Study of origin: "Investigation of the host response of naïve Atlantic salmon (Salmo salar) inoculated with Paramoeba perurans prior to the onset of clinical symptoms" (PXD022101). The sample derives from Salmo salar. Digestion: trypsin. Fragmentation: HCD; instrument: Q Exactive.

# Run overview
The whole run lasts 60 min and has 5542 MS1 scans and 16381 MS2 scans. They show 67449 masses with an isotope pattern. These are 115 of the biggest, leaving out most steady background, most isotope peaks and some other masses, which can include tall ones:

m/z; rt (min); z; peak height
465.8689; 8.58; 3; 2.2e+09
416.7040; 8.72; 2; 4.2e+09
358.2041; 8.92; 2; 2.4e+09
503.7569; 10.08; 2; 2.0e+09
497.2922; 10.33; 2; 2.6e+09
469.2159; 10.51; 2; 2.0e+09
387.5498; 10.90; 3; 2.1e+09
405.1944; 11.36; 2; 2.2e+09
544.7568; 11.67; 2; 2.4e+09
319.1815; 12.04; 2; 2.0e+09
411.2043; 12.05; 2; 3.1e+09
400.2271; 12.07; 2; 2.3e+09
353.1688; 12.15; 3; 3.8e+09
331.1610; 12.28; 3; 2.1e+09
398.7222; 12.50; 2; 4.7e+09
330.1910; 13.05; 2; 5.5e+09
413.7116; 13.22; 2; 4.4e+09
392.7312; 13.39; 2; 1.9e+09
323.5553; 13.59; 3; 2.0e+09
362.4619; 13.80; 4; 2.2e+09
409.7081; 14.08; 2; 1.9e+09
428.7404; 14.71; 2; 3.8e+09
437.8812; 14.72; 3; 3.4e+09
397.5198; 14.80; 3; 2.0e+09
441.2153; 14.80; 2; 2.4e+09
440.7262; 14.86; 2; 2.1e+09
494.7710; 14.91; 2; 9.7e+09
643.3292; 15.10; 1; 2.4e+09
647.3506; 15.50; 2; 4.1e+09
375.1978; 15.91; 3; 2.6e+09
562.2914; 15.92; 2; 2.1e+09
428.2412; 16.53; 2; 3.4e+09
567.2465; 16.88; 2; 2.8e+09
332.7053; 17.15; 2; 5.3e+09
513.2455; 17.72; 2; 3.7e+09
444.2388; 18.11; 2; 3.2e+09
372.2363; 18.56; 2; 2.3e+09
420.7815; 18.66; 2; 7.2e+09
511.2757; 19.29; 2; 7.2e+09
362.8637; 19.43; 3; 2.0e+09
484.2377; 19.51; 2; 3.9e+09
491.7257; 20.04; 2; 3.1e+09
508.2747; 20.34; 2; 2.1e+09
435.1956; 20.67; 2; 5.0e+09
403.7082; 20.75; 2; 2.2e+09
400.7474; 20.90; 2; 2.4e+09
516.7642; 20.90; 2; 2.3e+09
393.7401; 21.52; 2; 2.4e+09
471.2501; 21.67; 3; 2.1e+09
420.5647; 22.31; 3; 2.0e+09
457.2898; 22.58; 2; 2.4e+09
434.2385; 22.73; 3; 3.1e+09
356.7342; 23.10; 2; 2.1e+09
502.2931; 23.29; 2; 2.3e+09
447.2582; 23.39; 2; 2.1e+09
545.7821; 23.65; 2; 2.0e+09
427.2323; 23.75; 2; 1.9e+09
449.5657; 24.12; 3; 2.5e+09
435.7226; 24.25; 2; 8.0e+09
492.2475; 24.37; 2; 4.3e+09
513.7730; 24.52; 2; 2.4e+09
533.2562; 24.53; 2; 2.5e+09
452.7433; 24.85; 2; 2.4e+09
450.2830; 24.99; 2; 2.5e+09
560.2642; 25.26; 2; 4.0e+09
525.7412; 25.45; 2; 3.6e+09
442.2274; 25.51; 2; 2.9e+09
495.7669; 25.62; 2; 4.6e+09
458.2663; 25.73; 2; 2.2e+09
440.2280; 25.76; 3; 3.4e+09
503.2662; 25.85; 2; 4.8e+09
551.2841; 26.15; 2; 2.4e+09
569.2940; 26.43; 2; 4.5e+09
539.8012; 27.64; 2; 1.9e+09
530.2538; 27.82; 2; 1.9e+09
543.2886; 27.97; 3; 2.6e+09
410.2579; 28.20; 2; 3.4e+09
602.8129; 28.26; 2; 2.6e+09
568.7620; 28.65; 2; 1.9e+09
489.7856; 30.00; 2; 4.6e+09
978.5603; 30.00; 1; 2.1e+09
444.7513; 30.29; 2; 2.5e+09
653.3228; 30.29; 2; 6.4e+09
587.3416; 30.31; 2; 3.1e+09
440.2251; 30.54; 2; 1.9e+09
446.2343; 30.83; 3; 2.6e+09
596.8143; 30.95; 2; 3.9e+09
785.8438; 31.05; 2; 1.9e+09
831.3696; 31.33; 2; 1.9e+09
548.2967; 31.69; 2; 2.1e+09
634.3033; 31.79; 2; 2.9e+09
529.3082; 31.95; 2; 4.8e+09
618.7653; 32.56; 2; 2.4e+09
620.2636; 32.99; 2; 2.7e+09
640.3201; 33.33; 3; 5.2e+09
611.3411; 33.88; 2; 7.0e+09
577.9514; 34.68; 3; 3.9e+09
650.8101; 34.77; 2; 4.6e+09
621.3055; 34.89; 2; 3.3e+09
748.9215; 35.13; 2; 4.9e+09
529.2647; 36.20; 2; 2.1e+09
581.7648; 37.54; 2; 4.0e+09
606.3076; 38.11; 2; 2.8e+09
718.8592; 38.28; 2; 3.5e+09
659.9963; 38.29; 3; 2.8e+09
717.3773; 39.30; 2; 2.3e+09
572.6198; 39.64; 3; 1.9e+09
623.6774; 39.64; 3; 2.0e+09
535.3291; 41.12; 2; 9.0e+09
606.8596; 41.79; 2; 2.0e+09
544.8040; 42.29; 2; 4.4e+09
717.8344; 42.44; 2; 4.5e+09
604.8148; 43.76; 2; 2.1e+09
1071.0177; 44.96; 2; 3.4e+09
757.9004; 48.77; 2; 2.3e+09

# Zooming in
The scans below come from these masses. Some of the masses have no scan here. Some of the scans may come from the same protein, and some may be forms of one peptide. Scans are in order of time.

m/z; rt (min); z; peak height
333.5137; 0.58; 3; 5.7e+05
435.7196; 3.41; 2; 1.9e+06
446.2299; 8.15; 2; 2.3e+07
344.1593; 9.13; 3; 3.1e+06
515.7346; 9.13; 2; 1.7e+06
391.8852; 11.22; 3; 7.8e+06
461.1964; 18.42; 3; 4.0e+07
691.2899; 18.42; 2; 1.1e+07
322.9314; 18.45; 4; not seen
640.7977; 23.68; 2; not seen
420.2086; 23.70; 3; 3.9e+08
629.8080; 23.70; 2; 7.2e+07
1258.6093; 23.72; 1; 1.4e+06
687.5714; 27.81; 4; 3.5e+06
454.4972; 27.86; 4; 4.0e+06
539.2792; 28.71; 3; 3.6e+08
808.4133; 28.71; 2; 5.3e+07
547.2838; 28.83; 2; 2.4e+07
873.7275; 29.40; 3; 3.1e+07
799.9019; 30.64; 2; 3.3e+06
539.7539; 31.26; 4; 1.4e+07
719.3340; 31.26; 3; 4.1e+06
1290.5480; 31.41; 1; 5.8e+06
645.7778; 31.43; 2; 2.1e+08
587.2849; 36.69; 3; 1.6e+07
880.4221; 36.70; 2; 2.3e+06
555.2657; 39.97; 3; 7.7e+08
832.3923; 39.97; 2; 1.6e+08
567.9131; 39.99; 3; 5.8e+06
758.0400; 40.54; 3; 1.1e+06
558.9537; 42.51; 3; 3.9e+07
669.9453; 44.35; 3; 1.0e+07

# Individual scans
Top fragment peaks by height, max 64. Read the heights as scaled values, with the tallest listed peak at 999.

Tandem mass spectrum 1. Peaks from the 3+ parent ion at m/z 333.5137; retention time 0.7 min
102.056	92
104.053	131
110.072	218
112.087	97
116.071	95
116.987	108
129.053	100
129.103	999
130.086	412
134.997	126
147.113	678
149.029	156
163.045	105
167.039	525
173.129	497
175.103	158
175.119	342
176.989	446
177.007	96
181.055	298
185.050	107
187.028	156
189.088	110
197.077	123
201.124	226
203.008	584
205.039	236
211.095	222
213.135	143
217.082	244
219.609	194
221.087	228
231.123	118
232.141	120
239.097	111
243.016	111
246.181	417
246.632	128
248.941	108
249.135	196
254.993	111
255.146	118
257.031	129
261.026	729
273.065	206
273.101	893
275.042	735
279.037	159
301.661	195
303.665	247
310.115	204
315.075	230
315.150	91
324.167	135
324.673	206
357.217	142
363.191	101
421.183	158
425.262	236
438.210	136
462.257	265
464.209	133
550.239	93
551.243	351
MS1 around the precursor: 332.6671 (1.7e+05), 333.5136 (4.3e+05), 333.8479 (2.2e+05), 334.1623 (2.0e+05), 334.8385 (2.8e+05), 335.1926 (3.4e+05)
Peak annotations: imm E (102.056) | imm H (110.072) | y1-H2O (129.103) | y1-NH3 (130.086) | y1 (147.113) | b4-NH3^2 (211.095) | b4^2 (219.609) | y2 (246.181) | b2-NH3 (249.135) | y3-H2O (357.217) | b4-NH3 (421.183) | b4 (438.210) | y4 (462.257)
Ranked matches:
#1 KHGDVSEVK (0.98)

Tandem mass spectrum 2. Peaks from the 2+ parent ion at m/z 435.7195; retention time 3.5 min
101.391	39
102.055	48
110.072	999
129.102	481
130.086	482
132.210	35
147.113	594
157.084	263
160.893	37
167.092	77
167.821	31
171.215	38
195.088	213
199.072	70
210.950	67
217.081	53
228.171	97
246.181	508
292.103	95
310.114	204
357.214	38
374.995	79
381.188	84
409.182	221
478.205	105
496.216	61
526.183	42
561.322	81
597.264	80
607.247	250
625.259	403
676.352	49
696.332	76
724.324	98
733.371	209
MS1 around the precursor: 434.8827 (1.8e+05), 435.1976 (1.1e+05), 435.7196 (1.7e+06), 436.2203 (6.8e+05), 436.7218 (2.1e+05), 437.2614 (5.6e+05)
Relative to scan 1, the neutral mass is about 128.09 Da lighter. Recurring here: that scan's y1 and y2. Moved by the same mass: scan 1's b4 to 310.114 (b3 here).
Peak annotations: imm E (102.055) | imm H (110.072) | y1-H2O (129.102) | y1-NH3 (130.086) | y1 (147.113) | a2 (167.092) | b2 (195.088) | internal SE-H2O (199.072) | internal SE (217.081) | y2-H2O (228.171) | y2 (246.181) | b3-H2O (292.103) | b3 (310.114) | y3-H2O (357.214) | a4 (381.188) | b4 (409.182) | b5-H2O (478.205) | b5 (496.216) | y5 (561.322) | a6 (597.264) | b6-H2O (607.247) | b6 (625.259) | y6 (676.352) | a7 (696.332) | b7 (724.324) | y7 (733.371)
Ranked matches:
#1 HGDVSEVK (0.99)

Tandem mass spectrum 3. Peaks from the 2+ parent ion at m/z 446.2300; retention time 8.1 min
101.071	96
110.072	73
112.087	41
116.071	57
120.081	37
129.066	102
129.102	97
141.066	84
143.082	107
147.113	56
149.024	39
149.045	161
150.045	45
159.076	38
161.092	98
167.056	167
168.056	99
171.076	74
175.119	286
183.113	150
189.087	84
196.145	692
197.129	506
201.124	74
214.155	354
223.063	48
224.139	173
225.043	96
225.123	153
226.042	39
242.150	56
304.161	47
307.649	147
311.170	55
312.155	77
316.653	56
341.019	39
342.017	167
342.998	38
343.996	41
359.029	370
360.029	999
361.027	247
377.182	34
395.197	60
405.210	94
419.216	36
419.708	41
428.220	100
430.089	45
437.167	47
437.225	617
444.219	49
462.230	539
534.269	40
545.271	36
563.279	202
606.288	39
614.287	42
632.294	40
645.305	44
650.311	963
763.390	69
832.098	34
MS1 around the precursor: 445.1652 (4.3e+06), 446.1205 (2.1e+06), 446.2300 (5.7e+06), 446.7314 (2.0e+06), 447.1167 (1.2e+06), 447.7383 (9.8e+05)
Peak annotations: a1 (101.071) | imm R-NH3 (112.087) | internal TG-H2O (141.066) | internal TG (159.076) | internal ST-CO (161.092) | internal ST-H2O (171.076) | y1 (175.119) | internal LS-H2O (183.113) | internal ST (189.087) | internal LS (201.124) | a2 (214.155) | b2-H2O (224.139) | b2-NH3 (225.123) | b2 (242.150) | y2 (304.161) | b3-H2O (311.170) | b3-NH3 (312.155) | y6-H2O^2 (316.653) | y3 (405.210) | precursor-H2O^2 (437.225) | y4-H2O (444.219) | y4 (462.230) | y5-H2O (545.271) | y5 (563.279) | y6-H2O (632.294) | y6 (650.311) | y7 (763.390)
Ranked matches:
#1 QLSTGTER (0.99)

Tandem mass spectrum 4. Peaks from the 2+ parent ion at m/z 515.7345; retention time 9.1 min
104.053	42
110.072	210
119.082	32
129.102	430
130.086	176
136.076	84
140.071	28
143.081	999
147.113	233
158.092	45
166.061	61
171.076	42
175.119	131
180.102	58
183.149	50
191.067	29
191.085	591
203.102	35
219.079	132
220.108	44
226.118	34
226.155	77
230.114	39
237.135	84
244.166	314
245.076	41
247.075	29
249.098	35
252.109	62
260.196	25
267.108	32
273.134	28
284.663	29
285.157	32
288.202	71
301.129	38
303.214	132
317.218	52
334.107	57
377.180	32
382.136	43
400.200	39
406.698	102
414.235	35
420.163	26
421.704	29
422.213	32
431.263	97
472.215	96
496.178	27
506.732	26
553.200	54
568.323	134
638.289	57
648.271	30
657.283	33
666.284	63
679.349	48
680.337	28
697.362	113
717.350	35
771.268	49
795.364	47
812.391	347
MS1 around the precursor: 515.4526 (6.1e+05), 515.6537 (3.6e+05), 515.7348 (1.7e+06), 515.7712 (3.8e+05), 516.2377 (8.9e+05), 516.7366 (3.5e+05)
Peak annotations: imm M (104.053) | imm H (110.072) | y1-H2O (129.102) | y1-NH3 (130.086) | y1 (147.113) | a2 (191.085) | b2 (219.079) | internal DE (245.076) | internal MD (247.075) | internal EH-H2O (249.098) | internal HN (252.109) | y2 (260.196) | internal EH (267.108) | y5^2 (284.663) | internal NGL (285.157) | y3 (317.218) | b3 (334.107) | internal DEH (382.136) | y7^2 (406.698) | y4-NH3 (414.235) | internal HNGL (422.213) | y4 (431.263) | y8^2 (472.215) | internal DEHN (496.178) | precursor-H2O^2 (506.732) | y5 (568.323) | y6-H2O (679.349) | y6-NH3 (680.337) | y6 (697.362) | b7 (771.268) | y7-NH3 (795.364) | y7 (812.391)
Ranked matches:
#1 SMDEHNGLK (0.99)

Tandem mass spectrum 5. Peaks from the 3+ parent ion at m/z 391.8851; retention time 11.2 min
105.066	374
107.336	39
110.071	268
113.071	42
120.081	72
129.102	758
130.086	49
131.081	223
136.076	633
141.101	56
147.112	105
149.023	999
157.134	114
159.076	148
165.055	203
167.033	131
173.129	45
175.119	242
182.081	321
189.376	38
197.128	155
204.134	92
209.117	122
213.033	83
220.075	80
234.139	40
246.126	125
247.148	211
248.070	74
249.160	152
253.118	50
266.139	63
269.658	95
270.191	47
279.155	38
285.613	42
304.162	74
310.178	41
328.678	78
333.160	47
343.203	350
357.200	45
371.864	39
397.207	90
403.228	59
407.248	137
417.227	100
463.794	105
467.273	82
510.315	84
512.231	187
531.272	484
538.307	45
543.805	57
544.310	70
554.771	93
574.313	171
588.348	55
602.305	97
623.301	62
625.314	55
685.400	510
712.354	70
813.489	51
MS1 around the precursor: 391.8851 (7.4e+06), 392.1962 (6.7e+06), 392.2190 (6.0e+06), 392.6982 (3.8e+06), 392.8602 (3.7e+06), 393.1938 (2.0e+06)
Peak annotations: y1 (175.119) | a2 (220.075) | b2 (248.070) | a3 (333.160) | y5^2 (343.203) | y3 (403.228) | y6^2 (407.248) | y7^2 (463.794) | y8^2 (543.805) | y8^2+i (544.310) | y4 (588.348) | y5 (685.400) | y6 (813.489)
Ranked matches:
#1 SC[Carbamidomethyl]LKPK[Carbamidomethyl]LDR (0.75)
#2 anything else (0.25)

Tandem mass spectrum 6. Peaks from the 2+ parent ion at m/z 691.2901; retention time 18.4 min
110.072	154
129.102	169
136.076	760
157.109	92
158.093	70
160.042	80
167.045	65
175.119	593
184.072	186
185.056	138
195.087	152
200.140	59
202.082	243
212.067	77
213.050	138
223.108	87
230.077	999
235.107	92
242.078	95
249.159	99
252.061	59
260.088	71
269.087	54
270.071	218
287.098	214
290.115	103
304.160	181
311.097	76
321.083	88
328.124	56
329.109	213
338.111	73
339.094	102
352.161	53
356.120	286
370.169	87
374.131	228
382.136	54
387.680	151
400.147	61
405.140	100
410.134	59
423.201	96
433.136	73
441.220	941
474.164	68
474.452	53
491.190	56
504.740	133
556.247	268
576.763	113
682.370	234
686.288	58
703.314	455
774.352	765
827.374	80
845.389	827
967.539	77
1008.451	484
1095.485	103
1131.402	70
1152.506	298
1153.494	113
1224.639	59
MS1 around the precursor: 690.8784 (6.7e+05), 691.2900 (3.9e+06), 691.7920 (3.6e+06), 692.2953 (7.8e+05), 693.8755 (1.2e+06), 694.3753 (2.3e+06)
Peak annotations: imm H (110.072) | imm Y (136.076) | y1-H2O (157.109) | y1-NH3 (158.093) | y1 (175.119) | a2 (202.082) | b2-H2O (212.067) | b2-NH3 (213.050) | b2 (230.077) | internal YA (235.107) | internal DGS-H2O (242.078) | internal DGS (260.088) | b3-H2O (269.087) | b3-NH3 (270.071) | b3 (287.098) | y2 (304.160) | b4-H2O (356.120) | b4 (374.131) | internal DHE (382.136) | y6^2 (387.680) | y7^2 (423.201) | y3 (441.220) | y4 (556.247) | y5-NH3 (686.288) | y5 (703.314) | y6 (774.352) | y7-H2O (827.374) | y7 (845.389) | y8 (1008.451) | y9 (1095.485) | y10 (1152.506)
Ranked matches:
#1 NDGSYAAFDHER (0.99)

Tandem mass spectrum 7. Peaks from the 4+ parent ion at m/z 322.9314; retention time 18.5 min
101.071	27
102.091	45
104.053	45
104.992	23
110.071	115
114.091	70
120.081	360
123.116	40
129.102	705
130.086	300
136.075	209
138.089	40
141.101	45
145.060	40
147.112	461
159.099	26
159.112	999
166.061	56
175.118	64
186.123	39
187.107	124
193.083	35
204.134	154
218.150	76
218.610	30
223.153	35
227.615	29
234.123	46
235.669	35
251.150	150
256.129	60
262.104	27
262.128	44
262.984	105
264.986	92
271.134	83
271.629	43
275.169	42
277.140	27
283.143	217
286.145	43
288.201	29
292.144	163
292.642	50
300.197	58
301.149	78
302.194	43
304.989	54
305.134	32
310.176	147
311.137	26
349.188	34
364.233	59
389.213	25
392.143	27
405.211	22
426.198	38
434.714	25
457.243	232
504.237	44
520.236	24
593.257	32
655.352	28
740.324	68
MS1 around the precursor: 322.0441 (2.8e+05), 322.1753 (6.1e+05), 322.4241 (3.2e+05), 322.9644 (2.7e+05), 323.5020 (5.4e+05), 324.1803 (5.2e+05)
Peak annotations: imm H (110.071) | imm F (120.081) | y1-H2O (129.102) | y1-NH3 (130.086) | y3^2 (138.089) | y1 (147.112) | y2-H2O (186.123) | y2-NH3 (187.107) | y2 (204.134) | a2 (223.153) | b2 (251.150) | y3 (275.169) | internal KDG (301.149) | b3 (364.233) | y5 (389.213) | internal LSGF (405.211) | y6 (504.237) | b6 (655.352)
Ranked matches:
#1 LHLSGFKDGGAGK selected as M+2 (0.90)

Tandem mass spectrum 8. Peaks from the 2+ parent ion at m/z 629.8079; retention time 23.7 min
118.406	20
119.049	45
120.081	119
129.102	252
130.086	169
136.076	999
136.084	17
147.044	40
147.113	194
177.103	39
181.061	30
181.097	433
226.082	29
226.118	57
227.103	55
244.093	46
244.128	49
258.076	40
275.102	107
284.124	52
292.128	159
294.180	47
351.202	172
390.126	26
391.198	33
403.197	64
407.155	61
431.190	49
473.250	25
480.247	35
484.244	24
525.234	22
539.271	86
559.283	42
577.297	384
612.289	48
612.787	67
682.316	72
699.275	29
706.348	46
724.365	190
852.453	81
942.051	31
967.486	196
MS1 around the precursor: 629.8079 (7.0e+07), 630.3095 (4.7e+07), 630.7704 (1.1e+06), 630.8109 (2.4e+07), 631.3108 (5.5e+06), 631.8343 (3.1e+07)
Peak annotations: imm F (120.081) | y1-H2O (129.102) | y1-NH3 (130.086) | imm Y (136.076) | y1 (147.113) | internal PE (227.103) | internal QD (244.093) | internal DK (244.128) | b2-NH3 (275.102) | internal PEG (284.124) | b2 (292.128) | y2 (294.180) | y3 (351.202) | b3-NH3 (390.126) | internal DKF (391.198) | b3 (407.155) | internal FPEG (431.190) | y4 (480.247) | y8^2 (484.244) | y9-H2O^2 (539.271) | y5-H2O (559.283) | y5 (577.297) | b5 (682.316) | y6-H2O (706.348) | y6 (724.365) | y7 (852.453) | y8 (967.486)
Ranked matches:
#1 YQDKFPEGFK (0.99)

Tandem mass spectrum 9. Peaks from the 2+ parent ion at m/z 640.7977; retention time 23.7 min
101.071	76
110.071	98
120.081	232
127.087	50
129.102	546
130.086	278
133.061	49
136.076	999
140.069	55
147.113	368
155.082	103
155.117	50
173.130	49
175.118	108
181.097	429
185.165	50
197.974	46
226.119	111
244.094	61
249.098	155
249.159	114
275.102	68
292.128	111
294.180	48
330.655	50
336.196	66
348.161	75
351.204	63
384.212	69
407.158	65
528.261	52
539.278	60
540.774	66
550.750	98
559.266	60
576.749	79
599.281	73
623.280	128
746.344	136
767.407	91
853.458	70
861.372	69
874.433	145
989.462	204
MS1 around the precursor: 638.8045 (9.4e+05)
Against scan 8, this peptide measures about 21.98 Da heavier. Shared peaks include scan 8's b2, b3, y1, y2 and y3. Shifted by that mass: scan 8's y5 to 599.281, y6 to 746.344, y7 to 874.433, y8 to 989.462.
Peak annotations: imm Q (101.071) | imm F (120.081) | y1-H2O (129.102) | y1-NH3 (130.086) | imm Y (136.076) | y1 (147.113) | internal QD (244.094) | b2-NH3 (275.102) | b2 (292.128) | y2 (294.180) | y3 (351.204) | b3 (407.158) | y9-NH3^2 (550.750) | y9^2 (559.266) | y5 (599.281) | y6 (746.344) | y7 (874.433) | y8 (989.462)
Ranked matches:
#1 YQDKFPEGFK with a sodium ion in place of a proton (+21.982 Da) (unlocalised) (0.90)

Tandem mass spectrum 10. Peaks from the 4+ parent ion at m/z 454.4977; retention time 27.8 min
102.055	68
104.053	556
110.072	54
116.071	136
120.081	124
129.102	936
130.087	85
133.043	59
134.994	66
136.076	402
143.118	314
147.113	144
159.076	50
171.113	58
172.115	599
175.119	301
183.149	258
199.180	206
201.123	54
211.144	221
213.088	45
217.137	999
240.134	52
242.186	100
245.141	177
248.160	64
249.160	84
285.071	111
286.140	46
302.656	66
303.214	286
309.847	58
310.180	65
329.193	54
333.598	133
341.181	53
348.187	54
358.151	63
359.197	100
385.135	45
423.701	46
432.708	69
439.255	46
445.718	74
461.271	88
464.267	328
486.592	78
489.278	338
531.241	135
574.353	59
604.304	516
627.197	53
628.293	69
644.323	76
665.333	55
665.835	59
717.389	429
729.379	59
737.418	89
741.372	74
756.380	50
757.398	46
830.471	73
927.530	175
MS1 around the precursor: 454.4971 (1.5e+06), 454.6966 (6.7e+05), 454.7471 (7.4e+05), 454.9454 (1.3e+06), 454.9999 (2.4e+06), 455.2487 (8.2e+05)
Peak annotations: imm E (102.055) | imm M (104.053) | internal GT (159.076) | y1 (175.119) | internal PL-CO (183.149) | internal PL (211.144) | internal DP (213.088) | a2 (217.137) | internal IK (242.186) | y4^2 (245.141) | internal LDG (286.140) | y5^2 (302.656) | y2 (303.214) | y8^3 (309.847) | y8^3+i (310.180) | y9^3 (348.187) | y6^2 (359.197) | internal DPLL (439.255) | y8^2 (464.267) | y13^3 (486.592) | y4 (489.278) | y5 (604.304) | y12^2 (665.333) | y12^2+i (665.835) | y6 (717.389) | y13^2 (729.379) | y7 (830.471) | y8 (927.530)
Ranked matches:
#1 MIIKEGTDPLLDGEKR (0.99)

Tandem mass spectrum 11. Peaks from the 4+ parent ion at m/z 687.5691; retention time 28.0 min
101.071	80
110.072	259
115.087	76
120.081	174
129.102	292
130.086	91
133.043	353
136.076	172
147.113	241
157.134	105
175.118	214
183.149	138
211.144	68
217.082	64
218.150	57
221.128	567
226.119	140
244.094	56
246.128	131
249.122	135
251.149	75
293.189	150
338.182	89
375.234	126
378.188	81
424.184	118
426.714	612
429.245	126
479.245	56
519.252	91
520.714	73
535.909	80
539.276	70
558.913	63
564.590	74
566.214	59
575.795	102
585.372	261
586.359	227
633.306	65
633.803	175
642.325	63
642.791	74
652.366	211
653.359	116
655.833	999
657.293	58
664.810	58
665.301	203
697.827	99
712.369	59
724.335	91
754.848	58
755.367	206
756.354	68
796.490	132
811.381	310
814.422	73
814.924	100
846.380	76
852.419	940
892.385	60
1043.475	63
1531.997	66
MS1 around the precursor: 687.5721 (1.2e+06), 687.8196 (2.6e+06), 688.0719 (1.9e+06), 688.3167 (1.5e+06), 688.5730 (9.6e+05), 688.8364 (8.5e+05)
Peak annotations: imm Q (101.071) | imm H (110.072) | y1-H2O (129.102) | y1-NH3 (130.086) | imm C(cam) (133.043) | y1 (147.113) | y2 (218.150) | internal SHI (338.182) | y7^2 (378.188) | internal PPDN (424.184) | y8^2 (426.714) | y4 (429.245) | b8^2 (519.252) | b4 (539.276) | b9^2 (575.795) | b10^2 (633.306) | b11^2 (697.827) | b12^2 (754.848) | y7 (755.367) | y8 (852.419)
Ranked matches:
#1 KWSHIPQC[Carbamidomethyl]IDENNC[Carbamidomethyl]IPPDNPNAK (0.99)

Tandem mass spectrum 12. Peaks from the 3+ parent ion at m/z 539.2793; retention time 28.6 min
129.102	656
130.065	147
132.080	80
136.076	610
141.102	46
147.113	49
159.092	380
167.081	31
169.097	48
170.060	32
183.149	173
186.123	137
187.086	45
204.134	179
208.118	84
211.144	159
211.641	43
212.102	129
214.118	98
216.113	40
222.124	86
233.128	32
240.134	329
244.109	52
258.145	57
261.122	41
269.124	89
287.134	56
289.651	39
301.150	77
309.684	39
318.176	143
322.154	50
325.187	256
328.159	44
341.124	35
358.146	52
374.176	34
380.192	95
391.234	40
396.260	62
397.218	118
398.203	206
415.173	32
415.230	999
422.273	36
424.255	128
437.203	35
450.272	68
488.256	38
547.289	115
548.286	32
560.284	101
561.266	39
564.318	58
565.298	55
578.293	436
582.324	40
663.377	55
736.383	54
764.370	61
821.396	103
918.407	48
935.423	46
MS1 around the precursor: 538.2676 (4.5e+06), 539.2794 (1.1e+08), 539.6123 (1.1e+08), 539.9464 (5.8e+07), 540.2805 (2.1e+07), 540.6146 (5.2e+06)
Peak annotations: y1-H2O (129.102) | imm Y (136.076) | y1 (147.113) | imm W (159.092) | b3-H2O^2 (169.097) | internal PL-CO (183.149) | y2-H2O (186.123) | y2 (204.134) | y4^2 (208.118) | internal PL (211.144) | internal PN (212.102) | internal NV (214.118) | internal GW-CO (216.113) | internal YP-CO (233.128) | b2-H2O (240.134) | internal GW (244.109) | b2 (258.145) | internal YP (261.122) | internal PNG (269.124) | y5^2 (289.651) | y3-NH3 (301.150) | y3 (318.176) | internal PLN (325.187) | internal NVN (328.159) | y6-NH3^2 (374.176) | y4-H2O (397.218) | y4-NH3 (398.203) | y4 (415.230) | internal PLNV (424.255) | b4-H2O (450.272) | y5-NH3 (561.266) | b5-H2O (564.318) | b5-NH3 (565.298) | y5 (578.293) | b5 (582.324) | b6-H2O (663.377) | y6 (764.370) | y7 (821.396) | y8-NH3 (918.407)
Ranked matches:
#1 EKPLNVNGWYPNGK (0.99)

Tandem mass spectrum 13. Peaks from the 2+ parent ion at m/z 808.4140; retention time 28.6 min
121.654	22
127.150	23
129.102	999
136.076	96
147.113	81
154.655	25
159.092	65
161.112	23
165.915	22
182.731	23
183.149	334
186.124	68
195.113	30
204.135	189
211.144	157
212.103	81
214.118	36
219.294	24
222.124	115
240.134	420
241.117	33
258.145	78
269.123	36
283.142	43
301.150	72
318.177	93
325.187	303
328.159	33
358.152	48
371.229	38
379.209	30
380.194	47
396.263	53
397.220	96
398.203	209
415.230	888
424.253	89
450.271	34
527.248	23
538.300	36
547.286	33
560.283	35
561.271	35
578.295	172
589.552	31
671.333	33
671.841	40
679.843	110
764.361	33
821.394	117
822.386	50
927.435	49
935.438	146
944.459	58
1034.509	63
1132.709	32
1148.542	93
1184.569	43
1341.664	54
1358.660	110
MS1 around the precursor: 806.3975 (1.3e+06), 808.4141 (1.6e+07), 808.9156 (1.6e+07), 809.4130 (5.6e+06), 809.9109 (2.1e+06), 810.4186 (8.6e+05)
Same neutral mass as scan 12, at another charge and at about the same time. The peaks in common include scan 12's b2, y1, y2, y3, y4, y5, y6 and y7.
Peak annotations: y1-H2O (129.102) | imm Y (136.076) | y1 (147.113) | imm W (159.092) | internal PL-CO (183.149) | y2-H2O (186.124) | y2 (204.135) | internal PL (211.144) | internal PN (212.103) | internal NV (214.118) | b2-H2O (240.134) | b2-NH3 (241.117) | b2 (258.145) | internal PNG (269.123) | y3-NH3 (301.150) | y3 (318.177) | internal PLN (325.187) | internal NVN (328.159) | internal NGW (358.152) | y4-H2O (397.220) | y4-NH3 (398.203) | y4 (415.230) | internal PLNV (424.253) | b4-H2O (450.271) | internal PLNVN (538.300) | y5-NH3 (561.271) | y5 (578.295) | y12-NH3^2 (671.333) | y12^2 (679.843) | y6 (764.361) | y7 (821.394) | y8 (935.438) | y9 (1034.509) | y10 (1148.542) | b10-NH3 (1184.569) | y12-NH3 (1341.664)
Ranked matches:
#1 EKPLNVNGWYPNGK (0.99)

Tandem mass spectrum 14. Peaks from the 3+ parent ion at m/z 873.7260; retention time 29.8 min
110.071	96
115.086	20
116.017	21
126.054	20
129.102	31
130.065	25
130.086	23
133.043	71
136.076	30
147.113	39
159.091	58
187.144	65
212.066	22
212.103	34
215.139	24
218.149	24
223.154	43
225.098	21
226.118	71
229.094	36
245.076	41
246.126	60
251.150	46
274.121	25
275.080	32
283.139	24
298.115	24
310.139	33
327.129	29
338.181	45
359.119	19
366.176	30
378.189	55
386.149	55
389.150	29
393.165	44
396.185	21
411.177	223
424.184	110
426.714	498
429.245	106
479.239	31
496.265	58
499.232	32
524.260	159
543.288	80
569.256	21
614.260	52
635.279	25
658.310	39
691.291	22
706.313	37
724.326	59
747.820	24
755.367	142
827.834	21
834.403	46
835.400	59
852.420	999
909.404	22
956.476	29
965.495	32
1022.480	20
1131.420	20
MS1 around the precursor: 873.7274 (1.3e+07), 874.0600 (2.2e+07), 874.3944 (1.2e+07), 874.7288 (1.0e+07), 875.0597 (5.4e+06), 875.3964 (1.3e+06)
Compared with scan 11, this peptide measures about 128.09 Da lighter. The peaks in common include scan 11's y1, y2, y4, y7, y7^2, y8 and y8^2. Shifted by that mass, divided by the ion's charge: scan 11's b4 to 411.177 (b3 here), b10^2 to 569.256 (b9^2 here).
Peak annotations: imm H (110.071) | y1-H2O (129.102) | y1-NH3 (130.086) | imm C(cam) (133.043) | y1 (147.113) | imm W (159.091) | internal NP (212.103) | y2 (218.149) | internal HI-CO (223.154) | internal SH (225.098) | internal PQ (226.118) | internal NN (229.094) | internal DE (245.076) | a2 (246.126) | internal HI (251.150) | b2 (274.121) | internal NC[Carbamidomethyl] (275.080) | internal PNA (283.139) | internal PPD (310.139) | internal PDN (327.129) | internal SHI (338.181) | internal DEN (359.119) | y7^2 (378.189) | internal PQC[Carbamidomethyl] (386.149) | internal C[Carbamidomethyl]ID (389.150) | b3-H2O (393.165) | b3 (411.177) | internal PPDN (424.184) | y8^2 (426.714) | y4 (429.245) | a4 (496.265) | internal IPQC[Carbamidomethyl] (499.232) | b4 (524.260) | y5 (543.288) | b9^2 (569.256) | internal PQC[Carbamidomethyl]ID (614.260) | internal PPDNPN (635.279) | y6 (658.310) | b12^2 (747.820) | y7 (755.367) | b13^2 (827.834) | y8-H2O (834.403) | y8-NH3 (835.400) | y8 (852.420) | b7 (909.404) | y9 (965.495) | b8 (1022.480)
Ranked matches:
#1 WSHIPQC[Carbamidomethyl]IDENNC[Carbamidomethyl]IPPDNPNAK (0.99)

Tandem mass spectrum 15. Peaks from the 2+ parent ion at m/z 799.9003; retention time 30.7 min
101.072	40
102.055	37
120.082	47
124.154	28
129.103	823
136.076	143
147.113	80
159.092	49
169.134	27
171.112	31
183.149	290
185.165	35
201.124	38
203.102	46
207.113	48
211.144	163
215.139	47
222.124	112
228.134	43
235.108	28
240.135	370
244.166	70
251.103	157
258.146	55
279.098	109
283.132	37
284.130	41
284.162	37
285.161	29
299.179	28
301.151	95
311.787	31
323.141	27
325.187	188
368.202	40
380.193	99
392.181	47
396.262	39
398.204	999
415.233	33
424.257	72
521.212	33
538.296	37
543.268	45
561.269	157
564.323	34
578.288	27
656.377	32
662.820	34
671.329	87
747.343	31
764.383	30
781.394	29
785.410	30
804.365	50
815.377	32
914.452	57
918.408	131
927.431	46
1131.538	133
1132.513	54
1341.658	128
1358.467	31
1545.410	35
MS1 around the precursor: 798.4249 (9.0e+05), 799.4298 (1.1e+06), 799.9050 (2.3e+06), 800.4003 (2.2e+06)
Peak annotations: none made
Ranked matches: unidentified

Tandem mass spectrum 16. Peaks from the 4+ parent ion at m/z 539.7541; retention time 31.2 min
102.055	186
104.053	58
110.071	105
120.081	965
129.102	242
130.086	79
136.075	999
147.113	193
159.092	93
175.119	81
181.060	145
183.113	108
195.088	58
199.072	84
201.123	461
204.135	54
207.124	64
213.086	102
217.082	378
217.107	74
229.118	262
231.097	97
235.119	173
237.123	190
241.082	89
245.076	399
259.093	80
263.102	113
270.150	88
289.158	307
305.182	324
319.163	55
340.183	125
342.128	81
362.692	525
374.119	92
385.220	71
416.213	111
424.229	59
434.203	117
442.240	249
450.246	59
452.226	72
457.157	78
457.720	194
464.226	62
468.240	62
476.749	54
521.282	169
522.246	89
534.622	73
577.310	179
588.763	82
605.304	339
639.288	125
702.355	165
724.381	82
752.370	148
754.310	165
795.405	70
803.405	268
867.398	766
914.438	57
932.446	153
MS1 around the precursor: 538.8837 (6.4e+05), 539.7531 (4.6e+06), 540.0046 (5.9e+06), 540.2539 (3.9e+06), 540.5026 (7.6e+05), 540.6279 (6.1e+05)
Peak annotations: imm E (102.055) | imm H (110.071) | imm F (120.081) | y1-H2O (129.102) | y1-NH3 (130.086) | imm Y (136.075) | y1 (147.113) | internal HG (195.088) | a2 (201.123) | internal PH-CO (207.124) | internal ET-H2O (213.086) | internal DE-CO (217.082) | b2 (229.118) | internal ET (231.097) | internal PH (235.119) | internal EE-H2O (241.082) | internal DE (245.076) | internal EE (259.093) | internal FD (263.102) | y5^2 (270.150) | y3 (305.182) | internal DEE (374.119) | b3 (385.220) | b4-H2O (424.229) | b7^2 (434.203) | b4 (442.240) | y8-H2O^2 (457.720) | y5-H2O (521.282) | y9-H2O^2 (522.246) | a5 (577.310) | y10^2 (588.763) | b5 (605.304) | y6 (702.355) | a6 (724.381) | b6 (752.370) | y7 (803.405) | b7 (867.398) | y8-H2O (914.438) | y8 (932.446)
Ranked matches:
#1 LDRGYFDLDEETYPHGTK (0.99)

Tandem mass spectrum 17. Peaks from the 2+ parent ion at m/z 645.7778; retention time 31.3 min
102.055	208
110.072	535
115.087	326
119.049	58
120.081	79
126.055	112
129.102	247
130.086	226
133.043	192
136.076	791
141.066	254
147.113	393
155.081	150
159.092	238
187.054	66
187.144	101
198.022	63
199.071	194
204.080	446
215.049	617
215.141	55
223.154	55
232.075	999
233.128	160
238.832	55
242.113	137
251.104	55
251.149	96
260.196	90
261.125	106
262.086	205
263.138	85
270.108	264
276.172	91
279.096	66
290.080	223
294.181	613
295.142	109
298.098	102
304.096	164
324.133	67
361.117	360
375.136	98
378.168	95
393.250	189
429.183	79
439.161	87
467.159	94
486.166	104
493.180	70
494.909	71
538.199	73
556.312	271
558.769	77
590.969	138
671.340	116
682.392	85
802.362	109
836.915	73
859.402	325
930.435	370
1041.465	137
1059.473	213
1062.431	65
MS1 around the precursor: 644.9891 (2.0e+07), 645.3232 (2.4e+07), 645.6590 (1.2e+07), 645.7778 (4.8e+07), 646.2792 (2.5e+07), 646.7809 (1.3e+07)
Peak annotations: imm E (102.055) | imm F (120.081) | y1-H2O (129.102) | y1-NH3 (130.086) | imm C(cam) (133.043) | imm Y (136.076) | y1 (147.113) | a2 (204.080) | b2 (232.075) | internal DY-CO (251.104) | internal C[Carbamidomethyl]E-CO (262.086) | internal YV (263.138) | y2-H2O (276.172) | internal DY (279.096) | internal C[Carbamidomethyl]E (290.080) | y2 (294.181) | internal GMD (304.096) | b3 (361.117) | internal AGMD (375.136) | internal DYV (378.168) | y3 (393.250) | internal GMDY (467.159) | y4 (556.312) | y5 (671.340) | y7 (859.402) | y8 (930.435) | y9-H2O (1041.465) | y9 (1059.473)
Ranked matches:
#1 AC[Carbamidomethyl]EAGMDYVFK (0.99)

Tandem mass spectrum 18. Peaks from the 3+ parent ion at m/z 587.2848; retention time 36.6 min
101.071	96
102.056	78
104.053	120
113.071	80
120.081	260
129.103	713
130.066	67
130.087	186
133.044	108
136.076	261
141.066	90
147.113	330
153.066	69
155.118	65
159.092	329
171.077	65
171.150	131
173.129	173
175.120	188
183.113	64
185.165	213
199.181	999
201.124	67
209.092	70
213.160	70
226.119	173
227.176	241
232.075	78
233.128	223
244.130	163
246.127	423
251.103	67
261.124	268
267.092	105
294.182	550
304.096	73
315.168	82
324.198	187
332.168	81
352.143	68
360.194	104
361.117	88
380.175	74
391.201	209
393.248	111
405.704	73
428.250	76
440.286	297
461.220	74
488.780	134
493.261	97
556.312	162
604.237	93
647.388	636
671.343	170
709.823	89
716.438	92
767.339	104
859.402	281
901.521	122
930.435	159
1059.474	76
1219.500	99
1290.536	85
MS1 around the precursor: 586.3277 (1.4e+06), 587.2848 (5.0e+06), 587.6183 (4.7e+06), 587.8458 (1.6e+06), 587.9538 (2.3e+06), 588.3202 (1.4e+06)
Relative to scan 17, this peptide measures about 469.29 Da heavier. Shared peaks include that scan's y1, y2, y3, y4, y5, y7, y8 and y9.
Peak annotations: imm E (102.056) | imm M (104.053) | imm F (120.081) | y1-H2O (129.103) | y1-NH3 (130.087) | imm C(cam) (133.044) | imm Y (136.076) | y1 (147.113) | a2 (199.181) | b2 (227.176) | y2 (294.182) | internal GMD (304.096) | internal DKA (315.168) | internal AC[Carbamidomethyl]E (361.117) | y3 (393.248) | internal LDKA (428.250) | y4 (556.312) | y5 (671.343) | y12^2 (709.823) | y13^2 (767.339) | y7 (859.402) | y8 (930.435) | y9 (1059.474) | y10 (1219.500) | y11 (1290.536)
Ranked matches:
#1 LLDKAC[Carbamidomethyl]EAGMDYVFK (0.99)

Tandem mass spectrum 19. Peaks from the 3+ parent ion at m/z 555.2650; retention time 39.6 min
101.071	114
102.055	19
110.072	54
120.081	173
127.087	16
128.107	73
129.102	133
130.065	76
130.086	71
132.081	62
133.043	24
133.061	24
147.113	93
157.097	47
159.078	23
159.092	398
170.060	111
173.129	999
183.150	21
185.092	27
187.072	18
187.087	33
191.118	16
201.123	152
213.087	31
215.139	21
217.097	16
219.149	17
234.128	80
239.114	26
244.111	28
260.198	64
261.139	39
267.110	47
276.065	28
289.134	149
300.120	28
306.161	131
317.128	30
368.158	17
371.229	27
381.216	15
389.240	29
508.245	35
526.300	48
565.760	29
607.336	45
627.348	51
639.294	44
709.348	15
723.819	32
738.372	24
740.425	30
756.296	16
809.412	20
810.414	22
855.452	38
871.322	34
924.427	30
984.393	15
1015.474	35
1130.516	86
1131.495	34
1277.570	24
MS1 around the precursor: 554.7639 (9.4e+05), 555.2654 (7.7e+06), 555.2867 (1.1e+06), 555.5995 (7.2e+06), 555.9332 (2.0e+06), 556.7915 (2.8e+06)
Peak annotations: imm E (102.055) | imm H (110.072) | imm F (120.081) | y1-H2O (129.102) | y1-NH3 (130.086) | imm C(cam) (133.043) | y1 (147.113) | imm W (159.092) | a2 (173.129) | b2 (201.123) | internal LT (215.139) | internal TH (239.114) | y2 (260.198) | internal HE (267.110) | internal DC[Carbamidomethyl] (276.065) | internal THE (368.158) | y3-H2O (371.229) | y3 (389.240) | y8^2 (508.245) | y4 (526.300) | y9^2 (565.760) | y5 (627.348) | y10^2 (639.294) | y11-NH3^2 (723.819) | y6 (740.425) | y7 (855.452) | y8 (1015.474) | y9 (1130.516) | y10 (1277.570)
Ranked matches:
#1 TVWFDC[Carbamidomethyl]DLTHEIK (0.99)

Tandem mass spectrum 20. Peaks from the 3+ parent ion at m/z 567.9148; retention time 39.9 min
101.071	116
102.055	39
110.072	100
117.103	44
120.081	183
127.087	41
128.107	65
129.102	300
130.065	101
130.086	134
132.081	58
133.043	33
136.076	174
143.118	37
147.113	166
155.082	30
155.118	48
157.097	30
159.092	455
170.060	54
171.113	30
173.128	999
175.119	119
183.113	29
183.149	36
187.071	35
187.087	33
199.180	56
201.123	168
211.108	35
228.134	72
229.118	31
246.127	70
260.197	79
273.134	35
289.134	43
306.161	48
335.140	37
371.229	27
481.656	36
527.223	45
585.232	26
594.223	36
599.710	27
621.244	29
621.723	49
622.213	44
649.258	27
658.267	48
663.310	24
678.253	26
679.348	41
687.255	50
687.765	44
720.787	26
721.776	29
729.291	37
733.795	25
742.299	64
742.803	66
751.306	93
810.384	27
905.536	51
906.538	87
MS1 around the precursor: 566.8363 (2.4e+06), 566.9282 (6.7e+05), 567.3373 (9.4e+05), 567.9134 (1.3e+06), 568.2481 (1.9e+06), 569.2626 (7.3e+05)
Peak annotations: imm E (102.055) | imm H (110.072) | imm F (120.081) | y1-H2O (129.102) | y1-NH3 (130.086) | imm C(cam) (133.043) | y1 (147.113) | imm W (159.092) | a2 (173.128) | b2-H2O (183.113) | b2 (201.123) | y2 (260.197) | y3-H2O (371.229) | y8^2 (527.223) | y10^2 (658.267) | b11^2 (721.776) | y11-NH3^2 (742.803) | y11^2 (751.306)
Ranked matches:
#1 TVWFDC[Carbamidomethyl]DLTHEIK and a potassium ion in place of a proton (+37.956 Da), position not fixed by the fragments (0.40)
#2 anything else (0.60)

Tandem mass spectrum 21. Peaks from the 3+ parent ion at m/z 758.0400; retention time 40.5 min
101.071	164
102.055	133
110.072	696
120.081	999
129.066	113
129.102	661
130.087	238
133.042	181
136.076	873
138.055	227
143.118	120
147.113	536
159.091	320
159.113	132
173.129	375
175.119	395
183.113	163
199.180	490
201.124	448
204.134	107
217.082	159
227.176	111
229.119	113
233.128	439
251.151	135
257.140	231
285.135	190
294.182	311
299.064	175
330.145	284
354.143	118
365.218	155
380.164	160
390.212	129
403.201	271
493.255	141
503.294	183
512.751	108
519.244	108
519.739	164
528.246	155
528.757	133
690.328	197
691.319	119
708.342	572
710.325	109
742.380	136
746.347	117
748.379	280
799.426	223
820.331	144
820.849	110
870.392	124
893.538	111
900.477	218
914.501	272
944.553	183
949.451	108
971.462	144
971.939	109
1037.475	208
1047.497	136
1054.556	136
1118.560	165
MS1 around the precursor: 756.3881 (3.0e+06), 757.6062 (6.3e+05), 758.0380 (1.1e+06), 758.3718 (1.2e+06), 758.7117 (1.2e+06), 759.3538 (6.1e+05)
Peak annotations: imm Q (101.071) | imm H (110.072) | imm F (120.081) | y1-H2O (129.102) | y1-NH3 (130.087) | imm Y (136.076) | y1 (147.113) | y3^2 (183.113) | internal HL (251.151) | y2 (294.182) | y3 (365.218) | b3 (380.164) | b7^2 (403.201) | b4 (493.255) | b9-H2O^2 (519.244) | b9-NH3^2 (519.739) | b9^2 (528.246) | b6-H2O (690.328) | b6-NH3 (691.319) | b6 (708.342) | y7 (799.426) | y8 (900.477) | b9-H2O (1037.475) | y9 (1047.497) | y10-CH4SO (1054.556) | y10 (1118.560)
Ranked matches:
#1 NQHLTNPYSVAM[Oxidation]TSYALAFK (0.99)

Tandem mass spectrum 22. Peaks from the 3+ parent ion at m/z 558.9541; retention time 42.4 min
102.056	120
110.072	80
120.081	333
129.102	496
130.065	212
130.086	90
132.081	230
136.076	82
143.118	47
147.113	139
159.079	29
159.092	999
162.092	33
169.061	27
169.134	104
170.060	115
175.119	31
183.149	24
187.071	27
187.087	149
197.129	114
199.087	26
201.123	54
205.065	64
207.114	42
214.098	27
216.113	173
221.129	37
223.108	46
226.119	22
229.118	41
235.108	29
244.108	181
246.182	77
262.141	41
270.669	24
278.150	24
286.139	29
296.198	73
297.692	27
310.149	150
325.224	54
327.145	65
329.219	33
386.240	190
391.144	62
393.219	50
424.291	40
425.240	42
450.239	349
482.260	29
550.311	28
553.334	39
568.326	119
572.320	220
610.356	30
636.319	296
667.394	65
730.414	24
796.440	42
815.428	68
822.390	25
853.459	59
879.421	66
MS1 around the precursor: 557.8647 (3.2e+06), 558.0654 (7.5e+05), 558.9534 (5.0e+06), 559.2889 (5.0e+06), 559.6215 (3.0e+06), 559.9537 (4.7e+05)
Peak annotations: imm E (102.056) | y1-H2O (129.102) | y1-NH3 (130.086) | y1 (147.113) | imm W (159.092) | internal EG-H2O (169.061) | internal PV-CO (169.134) | internal EG (187.071) | internal PV (197.129) | internal VE-CO (201.123) | internal GM[Oxidation] (205.065) | a2 (216.113) | internal VE (229.118) | b2 (244.108) | y2 (246.182) | internal VEG (286.139) | internal PVV (296.198) | y5-NH3^2 (310.149) | internal KPV (325.224) | y3-CH4SO (329.219) | y4-CH4SO (386.240) | internal WGM[Oxidation] (391.144) | y3 (393.219) | internal KPVV (424.291) | internal PVVE (425.240) | y4 (450.239) | internal PVVEG (482.260) | b5-H2O (550.311) | b5 (568.326) | y5-CH4SO (572.320) | y5 (636.319) | b6 (667.394) | b7 (796.440) | b8 (853.459) | y7 (879.421)
Ranked matches:
#1 GWKPVVEGWWGM[Oxidation]VK (0.99)

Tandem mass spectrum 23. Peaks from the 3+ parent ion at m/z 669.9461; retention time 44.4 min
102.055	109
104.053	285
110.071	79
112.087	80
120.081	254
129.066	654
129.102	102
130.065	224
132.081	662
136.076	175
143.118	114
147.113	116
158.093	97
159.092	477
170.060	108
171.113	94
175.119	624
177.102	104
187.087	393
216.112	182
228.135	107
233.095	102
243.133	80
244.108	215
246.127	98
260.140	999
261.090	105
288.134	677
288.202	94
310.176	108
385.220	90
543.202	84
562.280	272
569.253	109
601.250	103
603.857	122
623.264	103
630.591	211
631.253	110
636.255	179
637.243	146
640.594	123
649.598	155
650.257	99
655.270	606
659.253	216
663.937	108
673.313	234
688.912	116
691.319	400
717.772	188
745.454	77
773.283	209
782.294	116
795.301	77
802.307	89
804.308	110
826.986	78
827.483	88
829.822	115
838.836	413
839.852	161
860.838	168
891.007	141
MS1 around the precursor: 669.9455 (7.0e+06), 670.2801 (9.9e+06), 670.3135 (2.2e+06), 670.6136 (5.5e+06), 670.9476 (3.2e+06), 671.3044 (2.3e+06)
Peak annotations: imm E (102.055) | imm R-NH3 (112.087) | imm Y (136.076) | y1-NH3 (158.093) | imm W (159.092) | y1 (175.119) | a2 (260.140) | b2 (288.134) | y2 (288.202) | y3-NH3 (385.220) | y4 (562.280) | y5-H2O (673.313) | y5 (691.319) | y12-H2O^2 (795.301) | y12^2 (804.308)
Ranked matches:
#1 TWIEYWPTSDEC[Carbamidomethyl]NIR + a potassium ion in place of a proton (+37.956 Da) (site open) (0.40)
#2 anything else (0.60)

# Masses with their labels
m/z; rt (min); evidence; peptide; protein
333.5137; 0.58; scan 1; KHGDVSEVK; Complement C3 isoform X1 (A0A1S3L7F1)
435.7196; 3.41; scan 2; HGDVSEVK; Complement C3 isoform X1 (A0A1S3L7F1)
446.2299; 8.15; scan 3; QLSTGTER; Complement C3 isoform X1 (A0A1S3L7F1)
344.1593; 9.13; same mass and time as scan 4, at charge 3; SMDEHNGLK; MFAP4
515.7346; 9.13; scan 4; SMDEHNGLK; MFAP4
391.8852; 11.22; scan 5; SC[Carbamidomethyl]LKPK[Carbamidomethyl]LDR (uncertain); Complement factor H-like (A0ABM3EHC4), if the peptide is right
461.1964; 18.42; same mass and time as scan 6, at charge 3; NDGSYAAFDHER; Complement C3 isoform X1 (A0A1S3L7F1)
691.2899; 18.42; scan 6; NDGSYAAFDHER; Complement C3 isoform X1 (A0A1S3L7F1)
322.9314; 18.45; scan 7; LHLSGFKDGGAGK selected as M+2; MFAP4
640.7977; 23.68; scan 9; YQDKFPEGFK + a sodium ion in place of a proton (+21.982 Da) (site open); Complement factor H-like (A0ABM3EHC4)
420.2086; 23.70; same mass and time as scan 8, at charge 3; YQDKFPEGFK; Complement factor H-like (A0ABM3EHC4)
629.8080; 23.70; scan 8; YQDKFPEGFK; Complement factor H-like (A0ABM3EHC4)
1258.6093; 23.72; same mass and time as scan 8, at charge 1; YQDKFPEGFK; Complement factor H-like (A0ABM3EHC4)
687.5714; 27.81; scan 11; KWSHIPQC[Carbamidomethyl]IDENNC[Carbamidomethyl]IPPDNPNAK; Complement factor H-like (A0ABM3EHC4)
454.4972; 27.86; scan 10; MIIKEGTDPLLDGEKR; Complement C3 isoform X1 (A0A1S3L7F1)
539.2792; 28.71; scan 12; EKPLNVNGWYPNGK; Complement factor H-like (A0ABM3EHC4)
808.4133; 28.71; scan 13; EKPLNVNGWYPNGK; Complement factor H-like (A0ABM3EHC4)
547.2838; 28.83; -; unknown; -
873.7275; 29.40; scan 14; WSHIPQC[Carbamidomethyl]IDENNC[Carbamidomethyl]IPPDNPNAK; Complement factor H-like (A0ABM3EHC4)
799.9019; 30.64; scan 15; unknown; -
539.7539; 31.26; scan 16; LDRGYFDLDEETYPHGTK; Complement factor H-like (A0ABM3EHC4)
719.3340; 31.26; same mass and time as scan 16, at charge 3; LDRGYFDLDEETYPHGTK; Complement factor H-like (A0ABM3EHC4)
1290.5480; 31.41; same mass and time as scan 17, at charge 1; AC[Carbamidomethyl]EAGMDYVFK; Complement C3 isoform X1 (A0A1S3L7F1)
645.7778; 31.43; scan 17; AC[Carbamidomethyl]EAGMDYVFK; Complement C3 isoform X1 (A0A1S3L7F1)
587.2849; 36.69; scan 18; LLDKAC[Carbamidomethyl]EAGMDYVFK; Complement C3 isoform X1 (A0A1S3L7F1)
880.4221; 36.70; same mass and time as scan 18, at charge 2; LLDKAC[Carbamidomethyl]EAGMDYVFK; Complement C3 isoform X1 (A0A1S3L7F1)
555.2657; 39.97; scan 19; TVWFDC[Carbamidomethyl]DLTHEIK; Complement factor H-like (A0ABM3EHC4)
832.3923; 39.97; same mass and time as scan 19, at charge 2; TVWFDC[Carbamidomethyl]DLTHEIK; Complement factor H-like (A0ABM3EHC4)
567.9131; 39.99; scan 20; TVWFDC[Carbamidomethyl]DLTHEIK and a potassium ion in place of a proton (+37.956 Da), position not fixed by the fragments (only a guess); Complement factor H-like (A0ABM3EHC4), if the peptide is right
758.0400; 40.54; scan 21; NQHLTNPYSVAM[Oxidation]TSYALAFK; Complement C3 isoform X1 (A0A1S3L7F1)
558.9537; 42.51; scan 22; GWKPVVEGWWGM[Oxidation]VK; Complement factor H-like (A0ABM3EHC4)
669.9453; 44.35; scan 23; TWIEYWPTSDEC[Carbamidomethyl]NIR, carrying a potassium ion in place of a proton (+37.956 Da) at an undetermined site (only a guess); Complement C3 isoform X1 (A0A1S3L7F1), if the peptide is right

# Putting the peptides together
- Scans 1, 2, 3, 6, 10, 17, 18 and 21: 8 peptides of Complement C3 isoform X1 (LOC106564830, A0A1S3L7F1). These scans cover residues 1052-1063, 1171-1190, 1408-1415, 1511-1534 and 1555-1570 of its 1652 residues. Scan 23 may belong here too.
- Scans 4 and 7: 2 peptides of Microfibril-associated glycoprotein 4 (MFAP4, B5XCK0). These scans cover residues 148-169 of its 240 residues.
- Scans 8, 9, 11, 12, 13, 14, 16, 19 and 22: 7 peptides of Complement factor H-like (LOC106598656, A0ABM3EHC4). These scans cover residues 41-58, 66-79, 84-133 and 174-183 of its 1299 residues. Scans 5 and 20 may belong here too.